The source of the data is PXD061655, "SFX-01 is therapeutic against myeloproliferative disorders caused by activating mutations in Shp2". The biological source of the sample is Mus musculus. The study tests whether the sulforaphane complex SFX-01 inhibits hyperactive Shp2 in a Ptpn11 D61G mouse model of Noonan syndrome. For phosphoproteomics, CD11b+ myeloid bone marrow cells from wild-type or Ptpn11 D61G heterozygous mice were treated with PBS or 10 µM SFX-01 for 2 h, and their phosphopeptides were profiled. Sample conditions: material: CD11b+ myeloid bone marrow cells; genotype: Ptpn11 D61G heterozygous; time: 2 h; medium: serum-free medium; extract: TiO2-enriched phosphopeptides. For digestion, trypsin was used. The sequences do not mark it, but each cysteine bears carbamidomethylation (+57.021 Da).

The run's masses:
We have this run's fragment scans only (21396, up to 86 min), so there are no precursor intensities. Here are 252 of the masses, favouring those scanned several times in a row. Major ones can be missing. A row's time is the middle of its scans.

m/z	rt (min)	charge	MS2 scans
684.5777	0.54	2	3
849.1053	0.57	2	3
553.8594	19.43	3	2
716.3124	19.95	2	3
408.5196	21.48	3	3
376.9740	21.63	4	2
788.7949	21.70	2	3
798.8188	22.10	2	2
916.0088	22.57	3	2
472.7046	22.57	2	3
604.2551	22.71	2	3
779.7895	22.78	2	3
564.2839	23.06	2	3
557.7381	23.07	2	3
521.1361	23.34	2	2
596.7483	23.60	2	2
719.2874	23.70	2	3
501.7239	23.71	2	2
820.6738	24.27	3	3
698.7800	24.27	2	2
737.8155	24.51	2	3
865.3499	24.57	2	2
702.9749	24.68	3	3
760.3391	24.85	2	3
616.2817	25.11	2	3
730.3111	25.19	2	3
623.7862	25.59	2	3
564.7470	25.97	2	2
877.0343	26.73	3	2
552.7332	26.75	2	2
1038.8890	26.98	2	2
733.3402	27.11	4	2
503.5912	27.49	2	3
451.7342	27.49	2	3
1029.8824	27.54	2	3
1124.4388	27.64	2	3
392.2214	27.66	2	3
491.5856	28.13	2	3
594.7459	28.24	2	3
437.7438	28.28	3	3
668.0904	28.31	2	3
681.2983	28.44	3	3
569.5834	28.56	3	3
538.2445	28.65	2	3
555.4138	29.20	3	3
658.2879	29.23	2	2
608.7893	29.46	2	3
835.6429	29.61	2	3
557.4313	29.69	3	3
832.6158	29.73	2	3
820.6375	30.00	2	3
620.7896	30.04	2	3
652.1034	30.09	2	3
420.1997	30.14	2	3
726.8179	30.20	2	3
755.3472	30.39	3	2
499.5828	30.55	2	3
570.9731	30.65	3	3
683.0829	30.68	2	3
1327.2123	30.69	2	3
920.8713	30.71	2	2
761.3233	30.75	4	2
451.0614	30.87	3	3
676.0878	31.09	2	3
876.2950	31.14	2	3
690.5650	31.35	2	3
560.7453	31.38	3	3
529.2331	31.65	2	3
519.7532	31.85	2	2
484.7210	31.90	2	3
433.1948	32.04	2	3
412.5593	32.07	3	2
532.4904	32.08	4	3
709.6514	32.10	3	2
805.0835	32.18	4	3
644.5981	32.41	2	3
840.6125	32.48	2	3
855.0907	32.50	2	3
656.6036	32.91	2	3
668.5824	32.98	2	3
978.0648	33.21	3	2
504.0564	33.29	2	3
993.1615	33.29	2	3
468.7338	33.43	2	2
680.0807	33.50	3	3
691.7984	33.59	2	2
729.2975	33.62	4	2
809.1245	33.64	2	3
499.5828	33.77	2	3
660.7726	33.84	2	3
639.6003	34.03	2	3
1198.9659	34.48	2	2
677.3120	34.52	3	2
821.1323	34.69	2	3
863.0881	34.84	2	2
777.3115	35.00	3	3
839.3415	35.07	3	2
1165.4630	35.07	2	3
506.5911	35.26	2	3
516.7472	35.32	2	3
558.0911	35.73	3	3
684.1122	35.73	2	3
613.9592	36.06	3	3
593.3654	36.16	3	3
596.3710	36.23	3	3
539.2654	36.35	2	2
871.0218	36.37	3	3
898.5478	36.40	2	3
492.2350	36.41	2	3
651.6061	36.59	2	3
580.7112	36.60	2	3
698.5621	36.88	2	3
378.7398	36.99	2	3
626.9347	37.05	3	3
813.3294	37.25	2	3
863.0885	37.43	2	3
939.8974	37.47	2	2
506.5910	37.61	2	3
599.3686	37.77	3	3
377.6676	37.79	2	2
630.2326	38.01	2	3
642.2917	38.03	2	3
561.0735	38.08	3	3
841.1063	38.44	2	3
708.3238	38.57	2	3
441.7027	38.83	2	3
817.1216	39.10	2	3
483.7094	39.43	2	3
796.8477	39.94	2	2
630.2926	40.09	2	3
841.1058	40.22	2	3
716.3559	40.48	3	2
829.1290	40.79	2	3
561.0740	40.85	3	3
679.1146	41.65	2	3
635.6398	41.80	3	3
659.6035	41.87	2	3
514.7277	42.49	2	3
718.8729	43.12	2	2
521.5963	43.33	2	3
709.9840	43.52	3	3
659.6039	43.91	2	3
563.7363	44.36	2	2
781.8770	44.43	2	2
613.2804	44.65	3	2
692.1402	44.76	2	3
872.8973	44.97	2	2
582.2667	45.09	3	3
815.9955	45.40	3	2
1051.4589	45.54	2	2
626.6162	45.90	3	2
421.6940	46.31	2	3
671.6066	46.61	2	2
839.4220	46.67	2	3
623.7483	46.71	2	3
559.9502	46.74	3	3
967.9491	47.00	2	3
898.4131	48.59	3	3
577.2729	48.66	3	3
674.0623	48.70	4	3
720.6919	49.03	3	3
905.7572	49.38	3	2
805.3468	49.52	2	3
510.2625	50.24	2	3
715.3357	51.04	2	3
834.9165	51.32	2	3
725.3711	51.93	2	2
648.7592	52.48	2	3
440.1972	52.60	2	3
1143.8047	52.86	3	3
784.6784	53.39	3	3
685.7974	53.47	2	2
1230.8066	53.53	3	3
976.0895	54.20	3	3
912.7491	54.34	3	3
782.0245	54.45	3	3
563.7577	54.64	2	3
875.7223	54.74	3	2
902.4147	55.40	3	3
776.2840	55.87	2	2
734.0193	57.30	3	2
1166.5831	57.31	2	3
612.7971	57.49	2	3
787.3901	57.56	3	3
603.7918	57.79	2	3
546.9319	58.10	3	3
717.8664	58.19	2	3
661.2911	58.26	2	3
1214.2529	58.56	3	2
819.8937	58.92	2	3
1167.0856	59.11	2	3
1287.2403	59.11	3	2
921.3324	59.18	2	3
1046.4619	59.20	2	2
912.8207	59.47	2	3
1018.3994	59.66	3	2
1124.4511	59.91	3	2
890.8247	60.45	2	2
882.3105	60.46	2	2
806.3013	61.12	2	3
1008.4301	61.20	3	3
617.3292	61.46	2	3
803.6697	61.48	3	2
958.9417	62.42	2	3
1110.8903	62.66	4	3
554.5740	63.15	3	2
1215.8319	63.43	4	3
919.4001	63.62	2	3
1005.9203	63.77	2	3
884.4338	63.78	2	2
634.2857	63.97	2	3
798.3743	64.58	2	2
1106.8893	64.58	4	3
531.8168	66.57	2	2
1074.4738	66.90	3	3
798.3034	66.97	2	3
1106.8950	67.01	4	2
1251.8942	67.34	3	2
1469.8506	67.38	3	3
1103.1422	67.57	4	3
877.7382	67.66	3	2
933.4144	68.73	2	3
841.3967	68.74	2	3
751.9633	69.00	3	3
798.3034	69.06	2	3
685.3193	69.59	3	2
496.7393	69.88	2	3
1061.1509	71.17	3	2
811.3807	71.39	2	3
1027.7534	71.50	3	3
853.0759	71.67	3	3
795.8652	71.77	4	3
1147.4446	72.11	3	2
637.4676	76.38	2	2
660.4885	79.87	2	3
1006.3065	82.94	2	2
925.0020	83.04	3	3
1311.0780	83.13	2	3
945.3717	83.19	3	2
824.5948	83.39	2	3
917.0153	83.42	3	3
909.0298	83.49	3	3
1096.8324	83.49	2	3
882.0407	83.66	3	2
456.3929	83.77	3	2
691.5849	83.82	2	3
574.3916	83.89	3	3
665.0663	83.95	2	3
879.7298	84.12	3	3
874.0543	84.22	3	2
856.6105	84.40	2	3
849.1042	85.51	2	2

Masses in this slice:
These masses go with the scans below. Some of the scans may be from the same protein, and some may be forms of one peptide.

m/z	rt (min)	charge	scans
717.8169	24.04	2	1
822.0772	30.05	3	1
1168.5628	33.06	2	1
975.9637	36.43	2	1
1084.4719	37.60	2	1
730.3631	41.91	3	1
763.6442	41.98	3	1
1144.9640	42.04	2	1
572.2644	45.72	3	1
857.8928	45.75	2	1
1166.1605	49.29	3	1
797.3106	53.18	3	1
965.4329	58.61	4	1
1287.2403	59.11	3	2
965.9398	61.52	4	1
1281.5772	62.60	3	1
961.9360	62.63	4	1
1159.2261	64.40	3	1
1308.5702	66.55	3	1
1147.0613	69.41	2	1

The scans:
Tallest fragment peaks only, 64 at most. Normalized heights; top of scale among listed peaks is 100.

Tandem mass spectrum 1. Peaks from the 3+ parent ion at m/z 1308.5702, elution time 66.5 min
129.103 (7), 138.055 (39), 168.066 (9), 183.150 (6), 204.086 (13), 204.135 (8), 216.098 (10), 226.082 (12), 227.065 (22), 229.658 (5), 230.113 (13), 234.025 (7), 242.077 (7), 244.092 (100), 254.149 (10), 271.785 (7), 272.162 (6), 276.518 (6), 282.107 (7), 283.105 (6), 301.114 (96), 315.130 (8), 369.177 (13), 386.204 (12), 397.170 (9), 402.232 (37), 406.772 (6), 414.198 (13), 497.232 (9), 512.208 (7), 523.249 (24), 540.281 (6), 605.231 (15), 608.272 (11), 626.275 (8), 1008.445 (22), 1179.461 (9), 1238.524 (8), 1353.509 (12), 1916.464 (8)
Fragment annotation: 204.135 is y2; 402.232 is y4; 1353.509 is y12; 244.092 is b2; 301.114 is b3; 414.198 is b4; 129.103 is y1-H2O; 226.082 is b2-H2O; 227.065 is b2-NH3; 283.105 is b3-H2O; 397.170 is b4-NH3; 497.232 is b5-H2O; 626.275 is b6-NH3; 216.098 is a2; 386.204 is a4; 230.113 is internal TQ; 254.149 is internal GIT-H2O; 272.162 is internal GIT; 315.130 is internal DQA; 605.231 is internal PDS(+79.97)PK
Likeliest peptide: NEGITQPLPDS(+79.97)PKPMGTDQAIDALSSDFTCSS(+79.97)PTGK isolated at M+1
Certainty: very low, 35%
Close rivals: NEGITQPLPDS(+79.97)PKPMGTDQAIDALSSDFTCS(+79.97)SPTGK isolated at M+1 (very low, 5%)
Positional isomers that this scan does not fully resolve.

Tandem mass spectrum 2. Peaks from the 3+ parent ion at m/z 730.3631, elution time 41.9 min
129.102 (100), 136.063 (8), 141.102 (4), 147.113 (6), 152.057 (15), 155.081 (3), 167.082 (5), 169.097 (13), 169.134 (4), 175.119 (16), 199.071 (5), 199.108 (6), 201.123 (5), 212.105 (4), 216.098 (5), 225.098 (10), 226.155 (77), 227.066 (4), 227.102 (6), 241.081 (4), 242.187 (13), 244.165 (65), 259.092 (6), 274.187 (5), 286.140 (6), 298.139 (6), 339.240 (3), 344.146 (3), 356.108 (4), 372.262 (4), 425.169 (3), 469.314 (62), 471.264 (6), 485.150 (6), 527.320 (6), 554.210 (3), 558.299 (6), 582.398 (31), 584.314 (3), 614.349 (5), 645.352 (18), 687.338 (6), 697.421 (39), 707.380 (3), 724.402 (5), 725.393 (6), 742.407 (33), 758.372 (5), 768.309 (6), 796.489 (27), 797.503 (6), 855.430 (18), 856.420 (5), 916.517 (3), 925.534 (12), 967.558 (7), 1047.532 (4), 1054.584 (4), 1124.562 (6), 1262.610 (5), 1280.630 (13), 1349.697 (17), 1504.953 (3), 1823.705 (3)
Fragment annotation: 147.113 is y1; 244.165 is y2; 372.262 is y3; 469.314 is y4; 582.398 is y5; 697.421 is y6; 796.489 is y7; 925.534 is y8; 1054.584 is y9; 242.187 is b2; 527.320 is b5; 129.102 is y1-H2O; 226.155 is y2-H2O; 1349.697 is y12-H2O; 199.108 is b4-NH3²⁺; 724.402 is b7-H3PO4; 286.140 is internal N(+0.98)GL; 339.240 is internal IPK; 344.146 is internal EVD
Likeliest peptide: LKN(+0.98)GLS(+79.97)QPSEEEVDIPKPK
Certainty: fairly high, 90%

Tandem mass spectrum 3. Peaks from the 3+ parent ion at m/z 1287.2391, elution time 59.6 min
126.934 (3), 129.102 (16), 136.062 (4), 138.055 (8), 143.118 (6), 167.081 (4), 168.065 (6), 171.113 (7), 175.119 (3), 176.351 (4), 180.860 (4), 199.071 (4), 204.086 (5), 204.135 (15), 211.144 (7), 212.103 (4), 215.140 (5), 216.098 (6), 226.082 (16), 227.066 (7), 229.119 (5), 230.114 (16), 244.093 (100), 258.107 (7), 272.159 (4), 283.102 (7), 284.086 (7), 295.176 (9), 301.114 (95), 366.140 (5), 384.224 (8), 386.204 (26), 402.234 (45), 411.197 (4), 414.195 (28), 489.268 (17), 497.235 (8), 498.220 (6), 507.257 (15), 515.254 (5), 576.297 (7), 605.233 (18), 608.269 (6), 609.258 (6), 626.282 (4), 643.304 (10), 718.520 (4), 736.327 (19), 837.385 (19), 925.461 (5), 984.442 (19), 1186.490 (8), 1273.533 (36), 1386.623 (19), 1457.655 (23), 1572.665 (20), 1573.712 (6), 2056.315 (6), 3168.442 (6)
Fragment annotation: 204.135 is y2; 402.234 is y4; 489.268 is y5; 576.297 is y6; 736.327 is y7; 837.385 is y8; 984.442 is y9; 1186.490 is y11; 1273.533 is y12; 1386.623 is y13; 1572.665 is y15; 244.093 is b2; 301.114 is b3; 414.195 is b4; 515.254 is b5; 643.304 is b6; 1457.655 is b13; 129.102 is y1-H2O; 384.224 is y4-H2O; 226.082 is b2-H2O; 227.066 is b2-NH3; 283.102 is b3-H2O; 284.086 is b3-NH3; 497.235 is b5-H2O; 498.220 is b5-NH3; 626.282 is b6-NH3; 216.098 is a2; 386.204 is a4; 143.118 is internal GI-CO; 171.113 is internal GI; 211.144 is internal PL; 212.103 is internal TQ-H2O; 215.140 is internal IT; 229.119 is internal ID; 230.114 is internal TQ; 272.159 is internal GIT; 605.233 is internal PDS(+79.97)PK
Likeliest peptide: NEGITQPLPDS(+79.97)PKPM(+15.99)GTDQAIDALSSDFTCSSPTGK isolated at M+1
Certainty: medium, 80%
Close rivals: NEGITQPLPDSPKPM(+15.99)GT(+79.97)DQAIDALSSDFTCSSPTGK isolated at M+1 (very low, 10%)
Positional isomers that this scan does not fully resolve.

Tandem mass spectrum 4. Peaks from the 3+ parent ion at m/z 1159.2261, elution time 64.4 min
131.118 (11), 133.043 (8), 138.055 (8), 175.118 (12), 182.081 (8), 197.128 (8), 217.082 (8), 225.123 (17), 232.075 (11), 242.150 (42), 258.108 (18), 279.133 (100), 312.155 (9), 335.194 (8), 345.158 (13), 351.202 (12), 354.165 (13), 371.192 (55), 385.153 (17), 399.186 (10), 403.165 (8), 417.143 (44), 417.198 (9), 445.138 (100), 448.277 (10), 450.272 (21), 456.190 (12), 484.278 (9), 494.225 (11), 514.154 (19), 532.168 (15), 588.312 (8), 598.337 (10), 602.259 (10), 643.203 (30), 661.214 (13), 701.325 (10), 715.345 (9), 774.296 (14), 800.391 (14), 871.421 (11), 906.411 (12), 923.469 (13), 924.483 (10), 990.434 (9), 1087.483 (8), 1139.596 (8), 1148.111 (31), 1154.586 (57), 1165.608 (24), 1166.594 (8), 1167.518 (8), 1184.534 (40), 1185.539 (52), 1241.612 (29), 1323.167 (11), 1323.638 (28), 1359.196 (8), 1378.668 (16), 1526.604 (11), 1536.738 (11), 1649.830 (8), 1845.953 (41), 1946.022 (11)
Fragment annotation: 175.118 is y1; 598.337 is y4; 871.421 is y7; 1154.586 is y10; 1241.612 is y11; 1378.668 is y12; 1536.738 is y14; 1649.830 is y15; 1845.953 is y17; 923.469 is y17²⁺; 1148.111 is y22²⁺; 242.150 is b2; 371.192 is b3; 484.278 is b4; 715.345 is b6; 1139.596 is y22-NH3²⁺; 1323.638 is y25-H2O²⁺; 225.123 is b2-NH3; 354.165 is b3-NH3; 345.158 is internal LCA; 351.202 is internal PPGV; 385.153 is internal ELC-H2O; 403.165 is internal ELC; 450.272 is internal PPGVV; 133.043 is immonium C(cam)
Likeliest peptide: LQELCAPDSS(+79.97)PPGVVPVLSAHSPSVGSEYFIR
Certainty: medium, 70%
Close rivals: LQELCAPDS(+79.97)SPPGVVPVLSAHSPSVGSEYFIR (very low, 20%)
Positional isomers that this scan does not fully resolve.

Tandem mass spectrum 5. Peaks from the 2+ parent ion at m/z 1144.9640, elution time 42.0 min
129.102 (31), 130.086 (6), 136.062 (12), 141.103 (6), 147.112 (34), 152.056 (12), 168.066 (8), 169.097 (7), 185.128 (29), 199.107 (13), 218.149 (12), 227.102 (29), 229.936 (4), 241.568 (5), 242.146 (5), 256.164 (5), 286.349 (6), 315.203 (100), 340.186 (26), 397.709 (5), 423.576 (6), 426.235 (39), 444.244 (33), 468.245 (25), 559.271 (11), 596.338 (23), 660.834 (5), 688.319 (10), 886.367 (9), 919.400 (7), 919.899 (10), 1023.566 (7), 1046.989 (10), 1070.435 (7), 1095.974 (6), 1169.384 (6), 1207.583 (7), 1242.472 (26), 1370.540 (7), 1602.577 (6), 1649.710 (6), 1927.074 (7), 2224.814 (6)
Fragment annotation: 147.112 is y1; 218.149 is y2; 315.203 is y3; 444.244 is y4; 559.271 is y5; 688.319 is y6; 185.128 is b2; 256.164 is b3; 129.102 is y1-H2O; 130.086 is y1-NH3; 426.235 is y4-H2O; 1207.583 is b12-H3PO4; 1095.974 is precursor-H3PO4²⁺; 141.103 is internal AP-CO; 169.097 is internal AP; 199.107 is internal PE-CO; 227.102 is internal PE; 340.186 is internal PEL; 468.245 is internal PELQ; 596.338 is internal PELQK
Likeliest peptide: IAAPELQKGDS(+79.97)DS(+79.97)EEDEPAK
Certainty: high, 99%

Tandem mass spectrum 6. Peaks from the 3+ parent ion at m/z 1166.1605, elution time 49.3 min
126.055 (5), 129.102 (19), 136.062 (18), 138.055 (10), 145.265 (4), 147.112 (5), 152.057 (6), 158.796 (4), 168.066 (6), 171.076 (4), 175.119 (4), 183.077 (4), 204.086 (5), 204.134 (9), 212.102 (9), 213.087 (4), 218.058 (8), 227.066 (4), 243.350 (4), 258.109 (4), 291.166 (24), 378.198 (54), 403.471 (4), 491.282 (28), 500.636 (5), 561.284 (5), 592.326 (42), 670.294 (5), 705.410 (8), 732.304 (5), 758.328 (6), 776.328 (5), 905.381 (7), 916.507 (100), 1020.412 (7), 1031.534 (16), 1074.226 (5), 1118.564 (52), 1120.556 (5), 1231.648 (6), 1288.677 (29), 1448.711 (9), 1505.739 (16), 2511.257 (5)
Fragment annotation: 147.112 is y1; 204.134 is y2; 291.166 is y3; 378.198 is y4; 491.282 is y5; 592.326 is y6; 705.410 is y7; 916.507 is y9; 1031.534 is y10; 1118.564 is y11; 1231.648 is y12; 1288.677 is y13; 1448.711 is y14; 1505.739 is y15; 905.381 is b8; 1020.412 is b9; 129.102 is y1-H2O; 171.076 is b2-H2O; 258.109 is b3-H2O; 758.328 is b7-H2O; 212.102 is internal PN; 213.087 is internal DP; 218.058 is internal GC
Likeliest peptide: STSENKEEDM(+15.99)LS(+79.97)GTEADAGCGLSDPNLTLSSGK
Certainty: medium, 75%
Close rivals: STSENKEEDM(+15.99)LSGT(+79.97)EADAGCGLSDPNLTLSSGK (very low, 20%)
Positional isomers that this scan does not fully resolve.

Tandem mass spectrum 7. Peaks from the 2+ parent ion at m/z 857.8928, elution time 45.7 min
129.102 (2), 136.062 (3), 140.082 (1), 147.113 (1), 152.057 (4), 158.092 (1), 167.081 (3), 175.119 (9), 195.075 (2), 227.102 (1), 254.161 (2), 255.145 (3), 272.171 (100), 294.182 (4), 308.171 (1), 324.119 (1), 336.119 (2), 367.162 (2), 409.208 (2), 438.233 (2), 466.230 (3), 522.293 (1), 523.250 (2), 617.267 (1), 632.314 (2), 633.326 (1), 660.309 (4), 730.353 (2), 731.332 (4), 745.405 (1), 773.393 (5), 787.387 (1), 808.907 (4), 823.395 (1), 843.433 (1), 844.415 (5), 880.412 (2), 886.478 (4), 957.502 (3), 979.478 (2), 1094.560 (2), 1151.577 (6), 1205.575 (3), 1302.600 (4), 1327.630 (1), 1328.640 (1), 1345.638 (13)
Fragment annotation: 175.119 is y1; 272.171 is y2; 731.332 is y6; 844.415 is y7; 957.502 is y8; 1094.560 is y9; 1151.577 is y10; 158.092 is y1-NH3; 254.161 is y2-H2O; 255.145 is y2-NH3; 367.162 is b4-H3PO4; 466.230 is b5-H3PO4; 523.250 is b6-H3PO4; 660.309 is b7-H3PO4; 773.393 is b8-H3PO4; 886.478 is b9-H3PO4; 1345.638 is b13-H3PO4; 808.907 is precursor-H3PO4²⁺; 227.102 is internal PE; 308.171 is internal GHL
Likeliest peptide: AS(+79.97)PEVGHLLSQEDPR
Certainty: high, 99%

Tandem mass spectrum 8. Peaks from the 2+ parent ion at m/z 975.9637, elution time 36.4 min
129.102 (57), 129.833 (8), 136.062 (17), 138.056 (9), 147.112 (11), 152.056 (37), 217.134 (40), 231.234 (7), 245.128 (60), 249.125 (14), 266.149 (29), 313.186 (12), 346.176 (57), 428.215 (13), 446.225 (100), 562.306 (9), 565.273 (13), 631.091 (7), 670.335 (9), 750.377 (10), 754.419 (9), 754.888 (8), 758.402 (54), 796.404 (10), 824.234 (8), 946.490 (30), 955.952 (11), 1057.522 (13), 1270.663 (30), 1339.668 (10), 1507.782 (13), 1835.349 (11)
Fragment annotation: 147.112 is y1; 446.225 is y4; 758.402 is y7; 946.490 is y9; 1270.663 is y12; 245.128 is b2; 346.176 is b3; 129.102 is y1-H2O; 428.215 is y4-H2O; 1057.522 is y10-NH3; 1339.668 is y13-H3PO4; 1507.782 is y15-H3PO4; 796.404 is b16-H3PO4²⁺; 217.134 is a2; 249.125 is internal FT; 313.186 is internal PSK
Likeliest peptide: PFTPAS(+79.97)PVQSTPSKPSDK
Certainty: high, 99%

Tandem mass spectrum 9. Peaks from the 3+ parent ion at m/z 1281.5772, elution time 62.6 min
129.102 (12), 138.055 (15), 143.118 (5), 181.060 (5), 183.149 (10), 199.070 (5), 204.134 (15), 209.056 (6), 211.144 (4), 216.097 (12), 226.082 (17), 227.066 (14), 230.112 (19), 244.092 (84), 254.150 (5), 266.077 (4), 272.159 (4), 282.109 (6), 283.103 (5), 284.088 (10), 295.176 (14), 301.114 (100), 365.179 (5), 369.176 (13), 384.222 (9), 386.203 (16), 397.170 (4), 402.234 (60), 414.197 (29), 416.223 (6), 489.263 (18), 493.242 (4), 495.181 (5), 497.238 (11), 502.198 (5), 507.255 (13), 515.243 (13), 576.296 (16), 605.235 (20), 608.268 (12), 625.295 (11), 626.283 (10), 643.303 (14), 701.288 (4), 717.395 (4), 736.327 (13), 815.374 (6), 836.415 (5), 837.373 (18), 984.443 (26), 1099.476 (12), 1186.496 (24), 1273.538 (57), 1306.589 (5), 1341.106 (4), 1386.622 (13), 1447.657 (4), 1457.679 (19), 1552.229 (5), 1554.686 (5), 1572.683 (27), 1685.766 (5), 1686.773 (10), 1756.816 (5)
Fragment annotation: 204.134 is y2; 402.234 is y4; 489.263 is y5; 576.296 is y6; 736.327 is y7; 837.373 is y8; 984.443 is y9; 1099.476 is y10; 1186.496 is y11; 1273.538 is y12; 1386.622 is y13; 1572.683 is y15; 1756.816 is y17; 244.092 is b2; 301.114 is b3; 414.197 is b4; 515.243 is b5; 643.303 is b6; 1457.679 is b13; 1685.766 is b15; 129.102 is y1-H2O; 384.222 is y4-H2O; 1554.686 is y15-H2O; 226.082 is b2-H2O; 227.066 is b2-NH3; 283.103 is b3-H2O; 284.088 is b3-NH3; 397.170 is b4-NH3; 497.238 is b5-H2O; 625.295 is b6-H2O; 626.283 is b6-NH3; 836.415 is b8-NH3; 216.097 is a2; 386.203 is a4; 183.149 is internal PL-CO; 211.144 is internal PL; 230.112 is internal TQ; 254.150 is internal GIT-H2O; 272.159 is internal GIT; 502.198 is internal PMGTD; 605.235 is internal PDS(+79.97)PK
Likeliest peptide: NEGITQPLPDS(+79.97)PKPMGTDQAIDALSSDFTCSSPTGK
Certainty: high, 98%

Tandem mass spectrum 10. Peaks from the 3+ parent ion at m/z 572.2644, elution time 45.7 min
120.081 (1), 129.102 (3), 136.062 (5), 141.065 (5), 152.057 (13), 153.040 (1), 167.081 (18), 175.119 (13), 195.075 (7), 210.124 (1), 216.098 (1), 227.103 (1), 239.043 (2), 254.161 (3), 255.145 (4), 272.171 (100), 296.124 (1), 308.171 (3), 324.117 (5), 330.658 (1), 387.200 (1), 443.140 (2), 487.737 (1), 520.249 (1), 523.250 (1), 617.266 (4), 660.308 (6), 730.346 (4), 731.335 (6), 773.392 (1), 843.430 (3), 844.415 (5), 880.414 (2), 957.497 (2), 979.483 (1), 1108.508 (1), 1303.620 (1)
Same neutral mass as scan 7, at another charge and at about the same time. The peaks in common include scan 7's y1, y2, y6, y7 and y8.
Fragment annotation: 175.119 is y1; 272.171 is y2; 387.200 is y3; 731.335 is y6; 844.415 is y7; 957.497 is y8; 239.043 is b2; 254.161 is y2-H2O; 255.145 is y2-NH3; 141.065 is b2-H3PO4; 523.250 is b6-H3PO4; 660.308 is b7-H3PO4; 330.658 is b7-H3PO4²⁺; 773.392 is b8-H3PO4; 216.098 is internal SQ; 227.103 is internal PE; 308.171 is internal GHL; 520.249 is internal PEVGH
Likeliest peptide: AS(+79.97)PEVGHLLSQEDPR
Certainty: high, 99%

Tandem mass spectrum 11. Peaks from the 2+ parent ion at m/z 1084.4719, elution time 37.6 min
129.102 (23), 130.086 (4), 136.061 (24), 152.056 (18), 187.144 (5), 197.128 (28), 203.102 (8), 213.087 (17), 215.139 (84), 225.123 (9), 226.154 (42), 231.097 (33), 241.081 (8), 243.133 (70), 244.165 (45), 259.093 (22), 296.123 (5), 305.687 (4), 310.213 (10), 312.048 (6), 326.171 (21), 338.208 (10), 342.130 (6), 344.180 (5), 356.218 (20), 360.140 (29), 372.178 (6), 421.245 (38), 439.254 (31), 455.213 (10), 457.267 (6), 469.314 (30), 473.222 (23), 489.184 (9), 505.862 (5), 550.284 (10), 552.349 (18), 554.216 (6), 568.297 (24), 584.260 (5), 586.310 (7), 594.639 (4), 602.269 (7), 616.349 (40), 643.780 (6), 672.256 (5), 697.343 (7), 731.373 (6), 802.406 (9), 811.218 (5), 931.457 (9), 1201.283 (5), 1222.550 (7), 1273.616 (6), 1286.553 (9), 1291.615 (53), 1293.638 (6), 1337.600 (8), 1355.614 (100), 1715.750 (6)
Fragment annotation: 244.165 is y2; 469.314 is y4; 616.349 is y5; 731.373 is y6; 802.406 is y7; 931.457 is y8; 243.133 is b2; 356.218 is b3; 457.267 is b4; 586.310 is b5; 129.102 is y1-H2O; 130.086 is y1-NH3; 226.154 is y2-H2O; 552.349 is y5-CH4SO; 1355.614 is y12-H3PO4; 225.123 is b2-H2O; 338.208 is b3-H2O; 439.254 is b4-H2O; 568.297 is b5-H2O; 697.343 is b6-H2O; 215.139 is a2; 203.102 is internal TE-CO; 213.087 is internal TE-H2O; 231.097 is internal TE; 241.081 is internal EE-H2O; 259.093 is internal EE; 326.171 is internal ITE-H2O; 342.130 is internal TEE-H2O; 344.180 is internal ITE; 360.140 is internal TEE; 473.222 is internal ITEE
Likeliest peptide: EIITEEPS(+79.97)EEEADM(+15.99)PKPK
Certainty: high, 99%

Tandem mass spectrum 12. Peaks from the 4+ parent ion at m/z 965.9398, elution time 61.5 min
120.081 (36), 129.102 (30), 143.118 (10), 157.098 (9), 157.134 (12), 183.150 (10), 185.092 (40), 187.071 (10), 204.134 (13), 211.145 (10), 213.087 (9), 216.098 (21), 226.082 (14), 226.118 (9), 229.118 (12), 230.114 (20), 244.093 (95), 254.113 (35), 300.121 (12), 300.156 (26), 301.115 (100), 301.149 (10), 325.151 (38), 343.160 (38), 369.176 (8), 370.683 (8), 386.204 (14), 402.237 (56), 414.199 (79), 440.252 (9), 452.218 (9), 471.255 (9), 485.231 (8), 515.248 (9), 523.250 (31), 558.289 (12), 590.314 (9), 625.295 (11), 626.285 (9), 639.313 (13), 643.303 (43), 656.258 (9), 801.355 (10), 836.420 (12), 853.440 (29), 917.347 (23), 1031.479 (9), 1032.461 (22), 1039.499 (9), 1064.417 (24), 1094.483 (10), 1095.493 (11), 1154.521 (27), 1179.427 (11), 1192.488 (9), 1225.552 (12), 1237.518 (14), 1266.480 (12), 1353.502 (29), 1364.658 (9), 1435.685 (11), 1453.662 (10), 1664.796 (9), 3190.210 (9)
Fragment annotation: 204.134 is y2; 402.237 is y4; 656.258 is y6; 917.347 is y8; 1064.417 is y9; 1179.427 is y10; 1266.480 is y11; 1353.502 is y12; 244.093 is b2; 301.115 is b3; 414.199 is b4; 515.248 is b5; 643.303 is b6; 853.440 is b8; 129.102 is y1-H2O; 471.255 is y5-H3PO4; 558.289 is y6-H3PO4; 226.082 is b2-H2O; 625.295 is b6-H2O; 626.285 is b6-NH3; 836.420 is b8-NH3; 216.098 is a2; 386.204 is a4; 157.098 is internal SP-CO; 183.150 is internal PL-CO; 185.092 is internal SP; 187.071 is internal EG; 211.145 is internal PL; 213.087 is internal PD; 226.118 is internal QP; 229.118 is internal ID; 230.114 is internal TQ; 300.121 is internal PDS; 300.156 is internal EGI; 440.252 is internal ITQP; 120.081 is immonium F
Likeliest peptide: NEGITQPLPDSPKPM(+15.99)GTDQAIDALSSDFTCSS(+79.97)PTGK isolated at M+2
Certainty: fairly high, 85%

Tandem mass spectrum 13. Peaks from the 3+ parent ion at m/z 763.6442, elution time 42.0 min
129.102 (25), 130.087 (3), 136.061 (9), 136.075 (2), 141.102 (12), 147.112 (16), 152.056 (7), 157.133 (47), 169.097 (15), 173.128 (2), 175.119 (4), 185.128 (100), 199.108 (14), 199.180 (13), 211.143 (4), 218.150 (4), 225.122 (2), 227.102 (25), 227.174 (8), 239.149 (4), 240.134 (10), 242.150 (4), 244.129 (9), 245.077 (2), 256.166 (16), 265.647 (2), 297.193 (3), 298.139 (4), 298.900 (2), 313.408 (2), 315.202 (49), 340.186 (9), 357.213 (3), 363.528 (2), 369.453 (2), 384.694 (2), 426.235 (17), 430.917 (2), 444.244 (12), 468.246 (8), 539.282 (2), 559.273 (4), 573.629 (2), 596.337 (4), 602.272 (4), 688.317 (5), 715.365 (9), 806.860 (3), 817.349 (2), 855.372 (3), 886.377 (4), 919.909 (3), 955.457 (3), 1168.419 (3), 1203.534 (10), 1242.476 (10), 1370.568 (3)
The same neutral mass as scan 5, in a different charge state and at about the same time. Shared peaks include scan 5's b2, b3, y1, y2, y3, y4, y5 and y6.
Fragment annotation: 147.112 is y1; 218.150 is y2; 315.202 is y3; 444.244 is y4; 559.273 is y5; 688.317 is y6; 817.349 is y7; 185.128 is b2; 256.166 is b3; 129.102 is y1-H2O; 130.087 is y1-NH3; 297.193 is y3-H2O; 426.235 is y4-H2O; 886.377 is y8-H3PO4; 157.133 is a2; 141.102 is internal AP-CO; 169.097 is internal AP; 199.108 is internal PE-CO; 227.102 is internal PE; 240.134 is internal AAP; 242.150 is internal LQ; 245.077 is internal ED; 298.139 is internal APE; 340.186 is internal PEL; 468.246 is internal PELQ; 596.337 is internal PELQK
Likeliest peptide: IAAPELQKGDS(+79.97)DS(+79.97)EEDEPAK
Certainty: high, 99%

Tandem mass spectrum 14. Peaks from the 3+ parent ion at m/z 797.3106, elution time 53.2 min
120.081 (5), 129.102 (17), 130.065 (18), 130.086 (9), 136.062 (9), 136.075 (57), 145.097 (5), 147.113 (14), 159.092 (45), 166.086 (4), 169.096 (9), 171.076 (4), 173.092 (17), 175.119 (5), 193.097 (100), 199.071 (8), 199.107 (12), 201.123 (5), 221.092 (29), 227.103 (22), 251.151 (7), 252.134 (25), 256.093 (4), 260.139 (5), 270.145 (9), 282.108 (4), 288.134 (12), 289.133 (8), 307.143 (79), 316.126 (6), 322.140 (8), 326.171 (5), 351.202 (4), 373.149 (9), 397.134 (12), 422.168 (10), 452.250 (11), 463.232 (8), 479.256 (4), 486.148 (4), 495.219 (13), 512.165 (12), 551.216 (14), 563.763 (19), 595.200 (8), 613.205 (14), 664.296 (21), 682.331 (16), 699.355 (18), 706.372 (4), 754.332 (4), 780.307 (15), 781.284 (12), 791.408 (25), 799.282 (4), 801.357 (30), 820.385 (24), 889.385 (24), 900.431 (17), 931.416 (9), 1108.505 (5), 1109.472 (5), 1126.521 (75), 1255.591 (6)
Fragment annotation: 147.113 is y1; 307.143 is y2; 422.168 is y3; 551.216 is y4; 664.296 is y5; 801.357 is y6; 900.431 is y7; 1126.521 is y9; 563.763 is y9²⁺; 221.092 is b2; 322.140 is b3; 129.102 is y1-H2O; 130.086 is y1-NH3; 289.133 is y2-H2O; 1108.505 is y9-H2O; 193.097 is a2; 199.107 is internal EP-CO; 227.103 is internal EP; 251.151 is internal HL; 260.139 is internal TW-CO; 288.134 is internal TW; 316.126 is internal WE; 326.171 is internal PEV; 463.232 is internal PEVH; 495.219 is internal HLED; 136.075 is immonium Y; 159.092 is immonium W
Likeliest peptide: GYTS(+79.97)EDDTWEPEVHLEDCK
Certainty: medium, 65%
Close rivals: GYTSEDDT(+79.97)WEPEVHLEDCK (very low, 30%)
Positional isomers that this scan does not fully resolve.

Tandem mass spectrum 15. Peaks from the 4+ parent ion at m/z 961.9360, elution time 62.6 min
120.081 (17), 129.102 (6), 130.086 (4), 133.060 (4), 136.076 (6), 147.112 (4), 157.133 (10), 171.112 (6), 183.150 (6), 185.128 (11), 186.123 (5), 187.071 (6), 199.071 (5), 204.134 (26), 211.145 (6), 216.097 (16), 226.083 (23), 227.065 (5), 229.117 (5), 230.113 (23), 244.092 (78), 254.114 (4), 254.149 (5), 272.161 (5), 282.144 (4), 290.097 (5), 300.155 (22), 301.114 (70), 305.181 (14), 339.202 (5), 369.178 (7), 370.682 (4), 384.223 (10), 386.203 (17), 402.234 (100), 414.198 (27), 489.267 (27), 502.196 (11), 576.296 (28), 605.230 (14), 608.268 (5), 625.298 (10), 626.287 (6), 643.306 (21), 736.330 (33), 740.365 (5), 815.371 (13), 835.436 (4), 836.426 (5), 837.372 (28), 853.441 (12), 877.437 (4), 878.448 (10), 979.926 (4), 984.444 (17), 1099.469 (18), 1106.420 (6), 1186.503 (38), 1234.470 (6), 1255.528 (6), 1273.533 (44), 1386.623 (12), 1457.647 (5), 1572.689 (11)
Fragment annotation: 147.112 is y1; 204.134 is y2; 305.181 is y3; 402.234 is y4; 489.267 is y5; 576.296 is y6; 736.330 is y7; 837.372 is y8; 984.444 is y9; 1099.469 is y10; 1186.503 is y11; 1273.533 is y12; 1386.623 is y13; 1572.689 is y15; 244.092 is b2; 301.114 is b3; 414.198 is b4; 643.306 is b6; 740.365 is b7; 853.441 is b8; 1457.647 is b13; 979.926 is b18²⁺; 129.102 is y1-H2O; 130.086 is y1-NH3; 186.123 is y2-H2O; 384.223 is y4-H2O; 1255.528 is y12-H2O; 226.083 is b2-H2O; 227.065 is b2-NH3; 625.298 is b6-H2O; 835.436 is b8-H2O; 216.097 is a2; 386.203 is a4; 157.133 is internal AI-CO; 171.112 is internal GI; 183.150 is internal PL-CO; 185.128 is internal AI; 187.071 is internal EG; 211.145 is internal PL; 229.117 is internal ID; 230.113 is internal TQ; 254.149 is internal GIT-H2O; 272.161 is internal GIT; 282.144 is internal EGI-H2O; 290.097 is internal SSD; 300.155 is internal EGI; 339.202 is internal QPL; 502.196 is internal PMGTD; 605.230 is internal PDS(+79.97)PK; 120.081 is immonium F
Likeliest peptide: NEGITQPLPDS(+79.97)PKPMGTDQAIDALSSDFTCSSPTGK isolated at M+2
Certainty: high, 98%

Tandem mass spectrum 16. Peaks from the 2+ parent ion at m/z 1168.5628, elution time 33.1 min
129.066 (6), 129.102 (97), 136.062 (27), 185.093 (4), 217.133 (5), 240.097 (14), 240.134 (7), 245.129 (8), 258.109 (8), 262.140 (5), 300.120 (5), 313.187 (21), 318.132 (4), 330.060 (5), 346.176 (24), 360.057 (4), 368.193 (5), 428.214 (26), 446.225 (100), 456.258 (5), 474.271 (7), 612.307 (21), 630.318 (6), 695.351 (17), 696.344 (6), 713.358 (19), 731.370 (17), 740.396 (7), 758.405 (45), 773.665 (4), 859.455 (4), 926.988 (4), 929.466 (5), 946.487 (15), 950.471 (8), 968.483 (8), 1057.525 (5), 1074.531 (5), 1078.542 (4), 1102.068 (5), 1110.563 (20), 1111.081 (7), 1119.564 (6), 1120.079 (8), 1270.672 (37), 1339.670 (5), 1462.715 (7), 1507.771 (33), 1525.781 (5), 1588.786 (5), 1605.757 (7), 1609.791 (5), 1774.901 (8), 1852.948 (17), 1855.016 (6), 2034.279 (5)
Against scan 8, this peptide measures about 385.20 Da heavier. The peaks in common include scan 8's y4, y7, y9 and y12. Shifted by that mass: that scan's b2 to 630.318 (b5 here), b3 to 731.370 (b6 here).
Fragment annotation: 262.140 is y2; 446.225 is y4; 758.405 is y7; 859.455 is y8; 946.487 is y9; 1074.531 is y10; 1270.672 is y12; 1605.757 is y15; 258.109 is b2; 630.318 is b5; 731.370 is b6; 129.102 is y1-H2O; 428.214 is y4-H2O; 740.396 is y7-H2O; 929.466 is y9-NH3; 1057.525 is y10-NH3; 1339.670 is y13-H3PO4; 1507.771 is y15-H3PO4; 1852.948 is y18-H3PO4; 926.988 is y18-H3PO4²⁺; 240.097 is b2-H2O; 368.193 is b3-H2O; 612.307 is b5-H2O; 713.358 is b6-H2O; 968.483 is b9-H3PO4; 1119.564 is precursor-H3PO4²⁺; 185.093 is internal PS; 217.133 is internal PF-CO; 245.129 is internal PF; 300.120 is internal PSD; 313.187 is internal PSK; 346.176 is internal PFT; 474.271 is internal KPFT
Likeliest peptide: EQKPFTPAS(+79.97)PVQSTPSKPSDK
Certainty: high, 99%

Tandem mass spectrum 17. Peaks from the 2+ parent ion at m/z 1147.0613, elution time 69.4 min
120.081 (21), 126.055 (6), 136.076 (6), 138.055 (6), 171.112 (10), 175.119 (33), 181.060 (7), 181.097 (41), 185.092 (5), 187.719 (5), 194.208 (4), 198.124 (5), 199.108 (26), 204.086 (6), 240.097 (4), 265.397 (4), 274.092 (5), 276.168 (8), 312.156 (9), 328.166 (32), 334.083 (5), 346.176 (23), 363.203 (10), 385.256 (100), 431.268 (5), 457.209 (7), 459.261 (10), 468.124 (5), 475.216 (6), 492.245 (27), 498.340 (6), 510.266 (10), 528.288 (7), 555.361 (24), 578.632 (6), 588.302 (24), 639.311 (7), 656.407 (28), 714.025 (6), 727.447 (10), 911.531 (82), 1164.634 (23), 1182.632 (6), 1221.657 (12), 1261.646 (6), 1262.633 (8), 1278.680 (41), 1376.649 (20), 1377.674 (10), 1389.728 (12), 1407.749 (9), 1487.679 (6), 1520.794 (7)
Fragment annotation: 175.119 is y1; 385.256 is y3; 498.340 is y4; 555.361 is y5; 656.407 is y6; 727.447 is y7; 911.531 is y9; 1376.649 is y14; 1164.634 is y12-H3PO4; 1221.657 is y13-H3PO4; 1278.680 is y14-H3PO4; 1487.679 is y15-H2O; 1520.794 is y16-H3PO4; 312.156 is b3-H2O; 171.112 is internal GL; 181.097 is internal PT-H2O; 185.092 is internal PS; 199.108 is internal PT; 328.166 is internal PTF-H2O; 346.176 is internal PTF; 459.261 is internal LPTF; 588.302 is internal PTFLE; 120.081 is immonium F
Likeliest peptide: ESLPTFLEGGPSS(+79.97)PSATGLPLR
Certainty: fairly high, 85%
Close rivals: ESLPTFLEGGPS(+79.97)SPSATGLPLR (very low, 10%)
Positional isomers that this scan does not fully resolve.

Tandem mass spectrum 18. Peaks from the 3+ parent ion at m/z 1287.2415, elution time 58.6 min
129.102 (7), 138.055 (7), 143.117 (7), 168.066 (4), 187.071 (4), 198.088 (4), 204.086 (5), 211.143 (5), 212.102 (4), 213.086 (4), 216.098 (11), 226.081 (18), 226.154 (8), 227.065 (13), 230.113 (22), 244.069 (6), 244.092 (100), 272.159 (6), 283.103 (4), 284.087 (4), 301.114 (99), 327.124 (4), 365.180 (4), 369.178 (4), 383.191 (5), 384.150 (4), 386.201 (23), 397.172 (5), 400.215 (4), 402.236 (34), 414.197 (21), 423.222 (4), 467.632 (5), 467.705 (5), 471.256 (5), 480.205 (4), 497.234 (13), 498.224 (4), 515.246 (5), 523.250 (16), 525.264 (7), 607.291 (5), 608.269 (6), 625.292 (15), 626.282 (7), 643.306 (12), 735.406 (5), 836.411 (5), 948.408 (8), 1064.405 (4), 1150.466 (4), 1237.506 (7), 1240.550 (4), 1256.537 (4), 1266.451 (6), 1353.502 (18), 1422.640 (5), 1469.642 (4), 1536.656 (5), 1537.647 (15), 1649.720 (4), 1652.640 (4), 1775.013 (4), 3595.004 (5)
Fragment annotation: 402.236 is y4; 1064.405 is y9; 1266.451 is y11; 1353.502 is y12; 1537.647 is y14; 1652.640 is y15; 244.092 is b2; 301.114 is b3; 414.197 is b4; 515.246 is b5; 643.306 is b6; 129.102 is y1-H2O; 471.256 is y5-H3PO4; 226.081 is b2-H2O; 227.065 is b2-NH3; 283.103 is b3-H2O; 284.087 is b3-NH3; 397.172 is b4-NH3; 497.234 is b5-H2O; 498.224 is b5-NH3; 625.292 is b6-H2O; 626.282 is b6-NH3; 836.411 is b8-NH3; 216.098 is a2; 386.201 is a4; 187.071 is internal EG; 211.143 is internal PL; 212.102 is internal TQ-H2O; 213.086 is internal PD; 226.154 is internal PK; 230.113 is internal TQ; 272.159 is internal GIT; 423.222 is internal PLPD; 525.264 is internal PDSPK
Likeliest peptide: NEGITQPLPDSPKPM(+15.99)GTDQAIDALSSDFTCSS(+79.97)PTGK isolated at M+1
Certainty: fairly high, 85%

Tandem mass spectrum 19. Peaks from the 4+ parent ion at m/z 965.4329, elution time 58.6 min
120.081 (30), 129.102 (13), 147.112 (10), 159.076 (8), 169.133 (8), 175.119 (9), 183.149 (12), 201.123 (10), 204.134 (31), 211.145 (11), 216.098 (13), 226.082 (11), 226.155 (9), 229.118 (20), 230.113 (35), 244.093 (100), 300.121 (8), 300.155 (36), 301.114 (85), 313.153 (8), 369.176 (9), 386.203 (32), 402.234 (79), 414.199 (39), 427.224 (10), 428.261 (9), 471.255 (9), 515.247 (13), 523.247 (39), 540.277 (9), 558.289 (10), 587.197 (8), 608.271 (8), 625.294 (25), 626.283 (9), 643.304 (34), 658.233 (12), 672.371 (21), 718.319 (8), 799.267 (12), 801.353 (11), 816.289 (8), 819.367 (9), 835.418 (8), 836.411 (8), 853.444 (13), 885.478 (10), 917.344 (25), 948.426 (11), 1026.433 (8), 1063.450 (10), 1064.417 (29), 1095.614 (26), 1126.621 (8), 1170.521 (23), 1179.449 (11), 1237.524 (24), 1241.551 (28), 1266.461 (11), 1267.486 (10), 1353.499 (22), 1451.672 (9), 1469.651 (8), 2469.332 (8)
Compared with scan 9, the neutral mass is about 15.99 Da heavier. Recurring here: scan 9's b2, b3, b4, b5, b6, y2 and y4.
Fragment annotation: 147.112 is y1; 204.134 is y2; 402.234 is y4; 816.289 is y7; 917.344 is y8; 1064.417 is y9; 1179.449 is y10; 1266.461 is y11; 1353.499 is y12; 244.093 is b2; 301.114 is b3; 414.199 is b4; 515.247 is b5; 643.304 is b6; 853.444 is b8; 129.102 is y1-H2O; 471.255 is y5-H3PO4; 558.289 is y6-H3PO4; 718.319 is y7-H3PO4; 799.267 is y7-NH3; 819.367 is y8-H3PO4; 226.082 is b2-H2O; 625.294 is b6-H2O; 626.283 is b6-NH3; 835.418 is b8-H2O; 836.411 is b8-NH3; 216.098 is a2; 386.203 is a4; 159.076 is internal GT; 183.149 is internal PL-CO; 201.123 is internal LS; 211.145 is internal PL; 226.155 is internal PK; 229.118 is internal ID; 230.113 is internal TQ; 300.121 is internal PDS; 300.155 is internal EGI; 120.081 is immonium F
Likeliest peptide: NEGITQPLPDSPKPM(+15.99)GTDQAIDALSSDFTCSS(+79.97)PTGK
Certainty: fairly high, 85%
Close rivals: NEGITQPLPDSPKPM(+15.99)GTDQAIDALSSDFTCS(+79.97)SPTGK (very low, 5%)
Positional isomers that this scan does not fully resolve.

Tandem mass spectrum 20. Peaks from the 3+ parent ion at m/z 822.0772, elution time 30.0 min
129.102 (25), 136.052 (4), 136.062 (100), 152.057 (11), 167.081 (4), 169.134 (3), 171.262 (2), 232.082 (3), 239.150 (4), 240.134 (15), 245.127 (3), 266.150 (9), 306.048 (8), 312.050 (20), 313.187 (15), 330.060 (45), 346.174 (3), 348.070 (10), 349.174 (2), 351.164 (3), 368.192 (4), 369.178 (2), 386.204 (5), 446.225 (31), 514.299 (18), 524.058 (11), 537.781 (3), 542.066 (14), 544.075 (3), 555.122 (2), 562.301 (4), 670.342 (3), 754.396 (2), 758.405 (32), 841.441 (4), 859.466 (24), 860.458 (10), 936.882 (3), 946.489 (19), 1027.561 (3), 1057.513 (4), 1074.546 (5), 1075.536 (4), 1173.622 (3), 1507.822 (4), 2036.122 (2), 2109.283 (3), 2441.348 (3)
Compared with scan 16, this peptide measures about 128.10 Da heavier. The peaks in common include that scan's y4, y9 and y10. Moved by the same mass: that scan's b2 to 386.204 (b3 here), b6 to 859.466 (b7 here).
Fragment annotation: 349.174 is y3; 446.225 is y4; 946.489 is y9; 1074.546 is y10; 537.781 is y10²⁺; 1173.622 is y11; 386.204 is b3; 514.299 is b4; 859.466 is b7; 1027.561 is b9; 129.102 is y1-H2O; 1057.513 is y10-NH3; 670.342 is y13-H3PO4²⁺; 240.134 is b2-H2O; 368.192 is b3-H2O; 369.178 is b3-NH3; 754.396 is b14-H3PO4²⁺; 313.187 is internal PSK; 346.174 is internal PFT
Likeliest peptide: KEQKPFTPAS(+79.97)PVQSTPSKPSDK
Certainty: high, 99%

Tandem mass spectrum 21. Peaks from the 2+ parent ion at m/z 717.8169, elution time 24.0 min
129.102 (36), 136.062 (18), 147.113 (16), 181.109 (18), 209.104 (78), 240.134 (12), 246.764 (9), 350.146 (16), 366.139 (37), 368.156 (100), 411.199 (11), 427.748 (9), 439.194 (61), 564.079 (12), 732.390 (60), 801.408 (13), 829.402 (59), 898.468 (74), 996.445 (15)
Fragment annotation: 147.113 is y1; 732.390 is y8; 996.445 is y10; 368.156 is b3; 439.194 is b4; 129.102 is y1-H2O; 801.408 is y9-H3PO4; 898.468 is y10-H3PO4; 350.146 is b3-H2O; 411.199 is a4; 181.109 is internal HA-CO; 209.104 is internal HA
Likeliest peptide: TEHAPS(+79.97)PSSGGTVK
Certainty: fairly high, 90%

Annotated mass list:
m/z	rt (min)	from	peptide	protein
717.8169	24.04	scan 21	TEHAPS(+79.97)PSSGGTVK	Cdk13
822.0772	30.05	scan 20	KEQKPFTPAS(+79.97)PVQSTPSKPSDK	Cast
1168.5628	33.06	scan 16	EQKPFTPAS(+79.97)PVQSTPSKPSDK	Cast
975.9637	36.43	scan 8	PFTPAS(+79.97)PVQSTPSKPSDK	Cast
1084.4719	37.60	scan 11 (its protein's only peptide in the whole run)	EIITEEPS(+79.97)EEEADM(+15.99)PKPK	Ddx21 (rests on one peptide)
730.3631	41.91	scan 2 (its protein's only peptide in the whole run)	LKN(+0.98)GLS(+79.97)QPSEEEVDIPKPK	Ddx21 (rests on one peptide)
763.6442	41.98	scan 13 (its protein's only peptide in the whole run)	IAAPELQKGDS(+79.97)DS(+79.97)EEDEPAK	Prcc (rests on one peptide)
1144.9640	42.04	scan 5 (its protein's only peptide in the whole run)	IAAPELQKGDS(+79.97)DS(+79.97)EEDEPAK	Prcc (rests on one peptide)
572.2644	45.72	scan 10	AS(+79.97)PEVGHLLSQEDPR	Aatk
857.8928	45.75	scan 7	AS(+79.97)PEVGHLLSQEDPR	Aatk
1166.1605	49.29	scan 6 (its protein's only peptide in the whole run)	STSENKEEDM(+15.99)LS(+79.97)GTEADAGCGLSDPNLTLSSGK (site uncertain)	Lrrc47 (rests on one peptide)
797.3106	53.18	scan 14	GYTS(+79.97)EDDTWEPEVHLEDCK (site uncertain)	Mphosph8
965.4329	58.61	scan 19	NEGITQPLPDSPKPM(+15.99)GTDQAIDALSSDFTCSS(+79.97)PTGK (site uncertain)	Cast
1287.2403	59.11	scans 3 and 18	NEGITQPLPDSPKPM(+15.99)GTDQAIDALSSDFTCSS(+79.97)PTGK isolated at M+1	Cast
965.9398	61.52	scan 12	NEGITQPLPDSPKPM(+15.99)GTDQAIDALSSDFTCSS(+79.97)PTGK isolated at M+2	Cast
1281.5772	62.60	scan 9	NEGITQPLPDS(+79.97)PKPMGTDQAIDALSSDFTCSSPTGK	Cast
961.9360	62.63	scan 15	NEGITQPLPDS(+79.97)PKPMGTDQAIDALSSDFTCSSPTGK isolated at M+2	Cast
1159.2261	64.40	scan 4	LQELCAPDSS(+79.97)PPGVVPVLSAHSPSVGSEYFIR (site uncertain)	Aatk
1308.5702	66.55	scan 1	NEGITQPLPDS(+79.97)PKPMGTDQAIDALSSDFTCSS(+79.97)PTGK isolated at M+1 (only a guess)	Cast, if the peptide is right
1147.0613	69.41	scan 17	ESLPTFLEGGPSS(+79.97)PSATGLPLR (site uncertain)	Aatk

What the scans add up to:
- Scans 2 and 11: 2 peptides of Nucleolar RNA helicase 2 (Ddx21, Q9JIK5). These scans cover residues 111-128 and 184-202 of its 851 residues.
- Scans 3, 8, 9, 12, 15, 16, 18, 19 and 20: 4 peptides of Calpastatin (Cast, P51125). These scans cover residues 210-231 and 293-328 of its 788 residues. Scan 1 may belong here too.
- Scans 4, 7, 10 and 17: 3 peptides of Serine/threonine-protein kinase LMTK1 (Aatk, Q80YE4). These scans cover residues 507-538, 717-731 and 1252-1273 of its 1365 residues.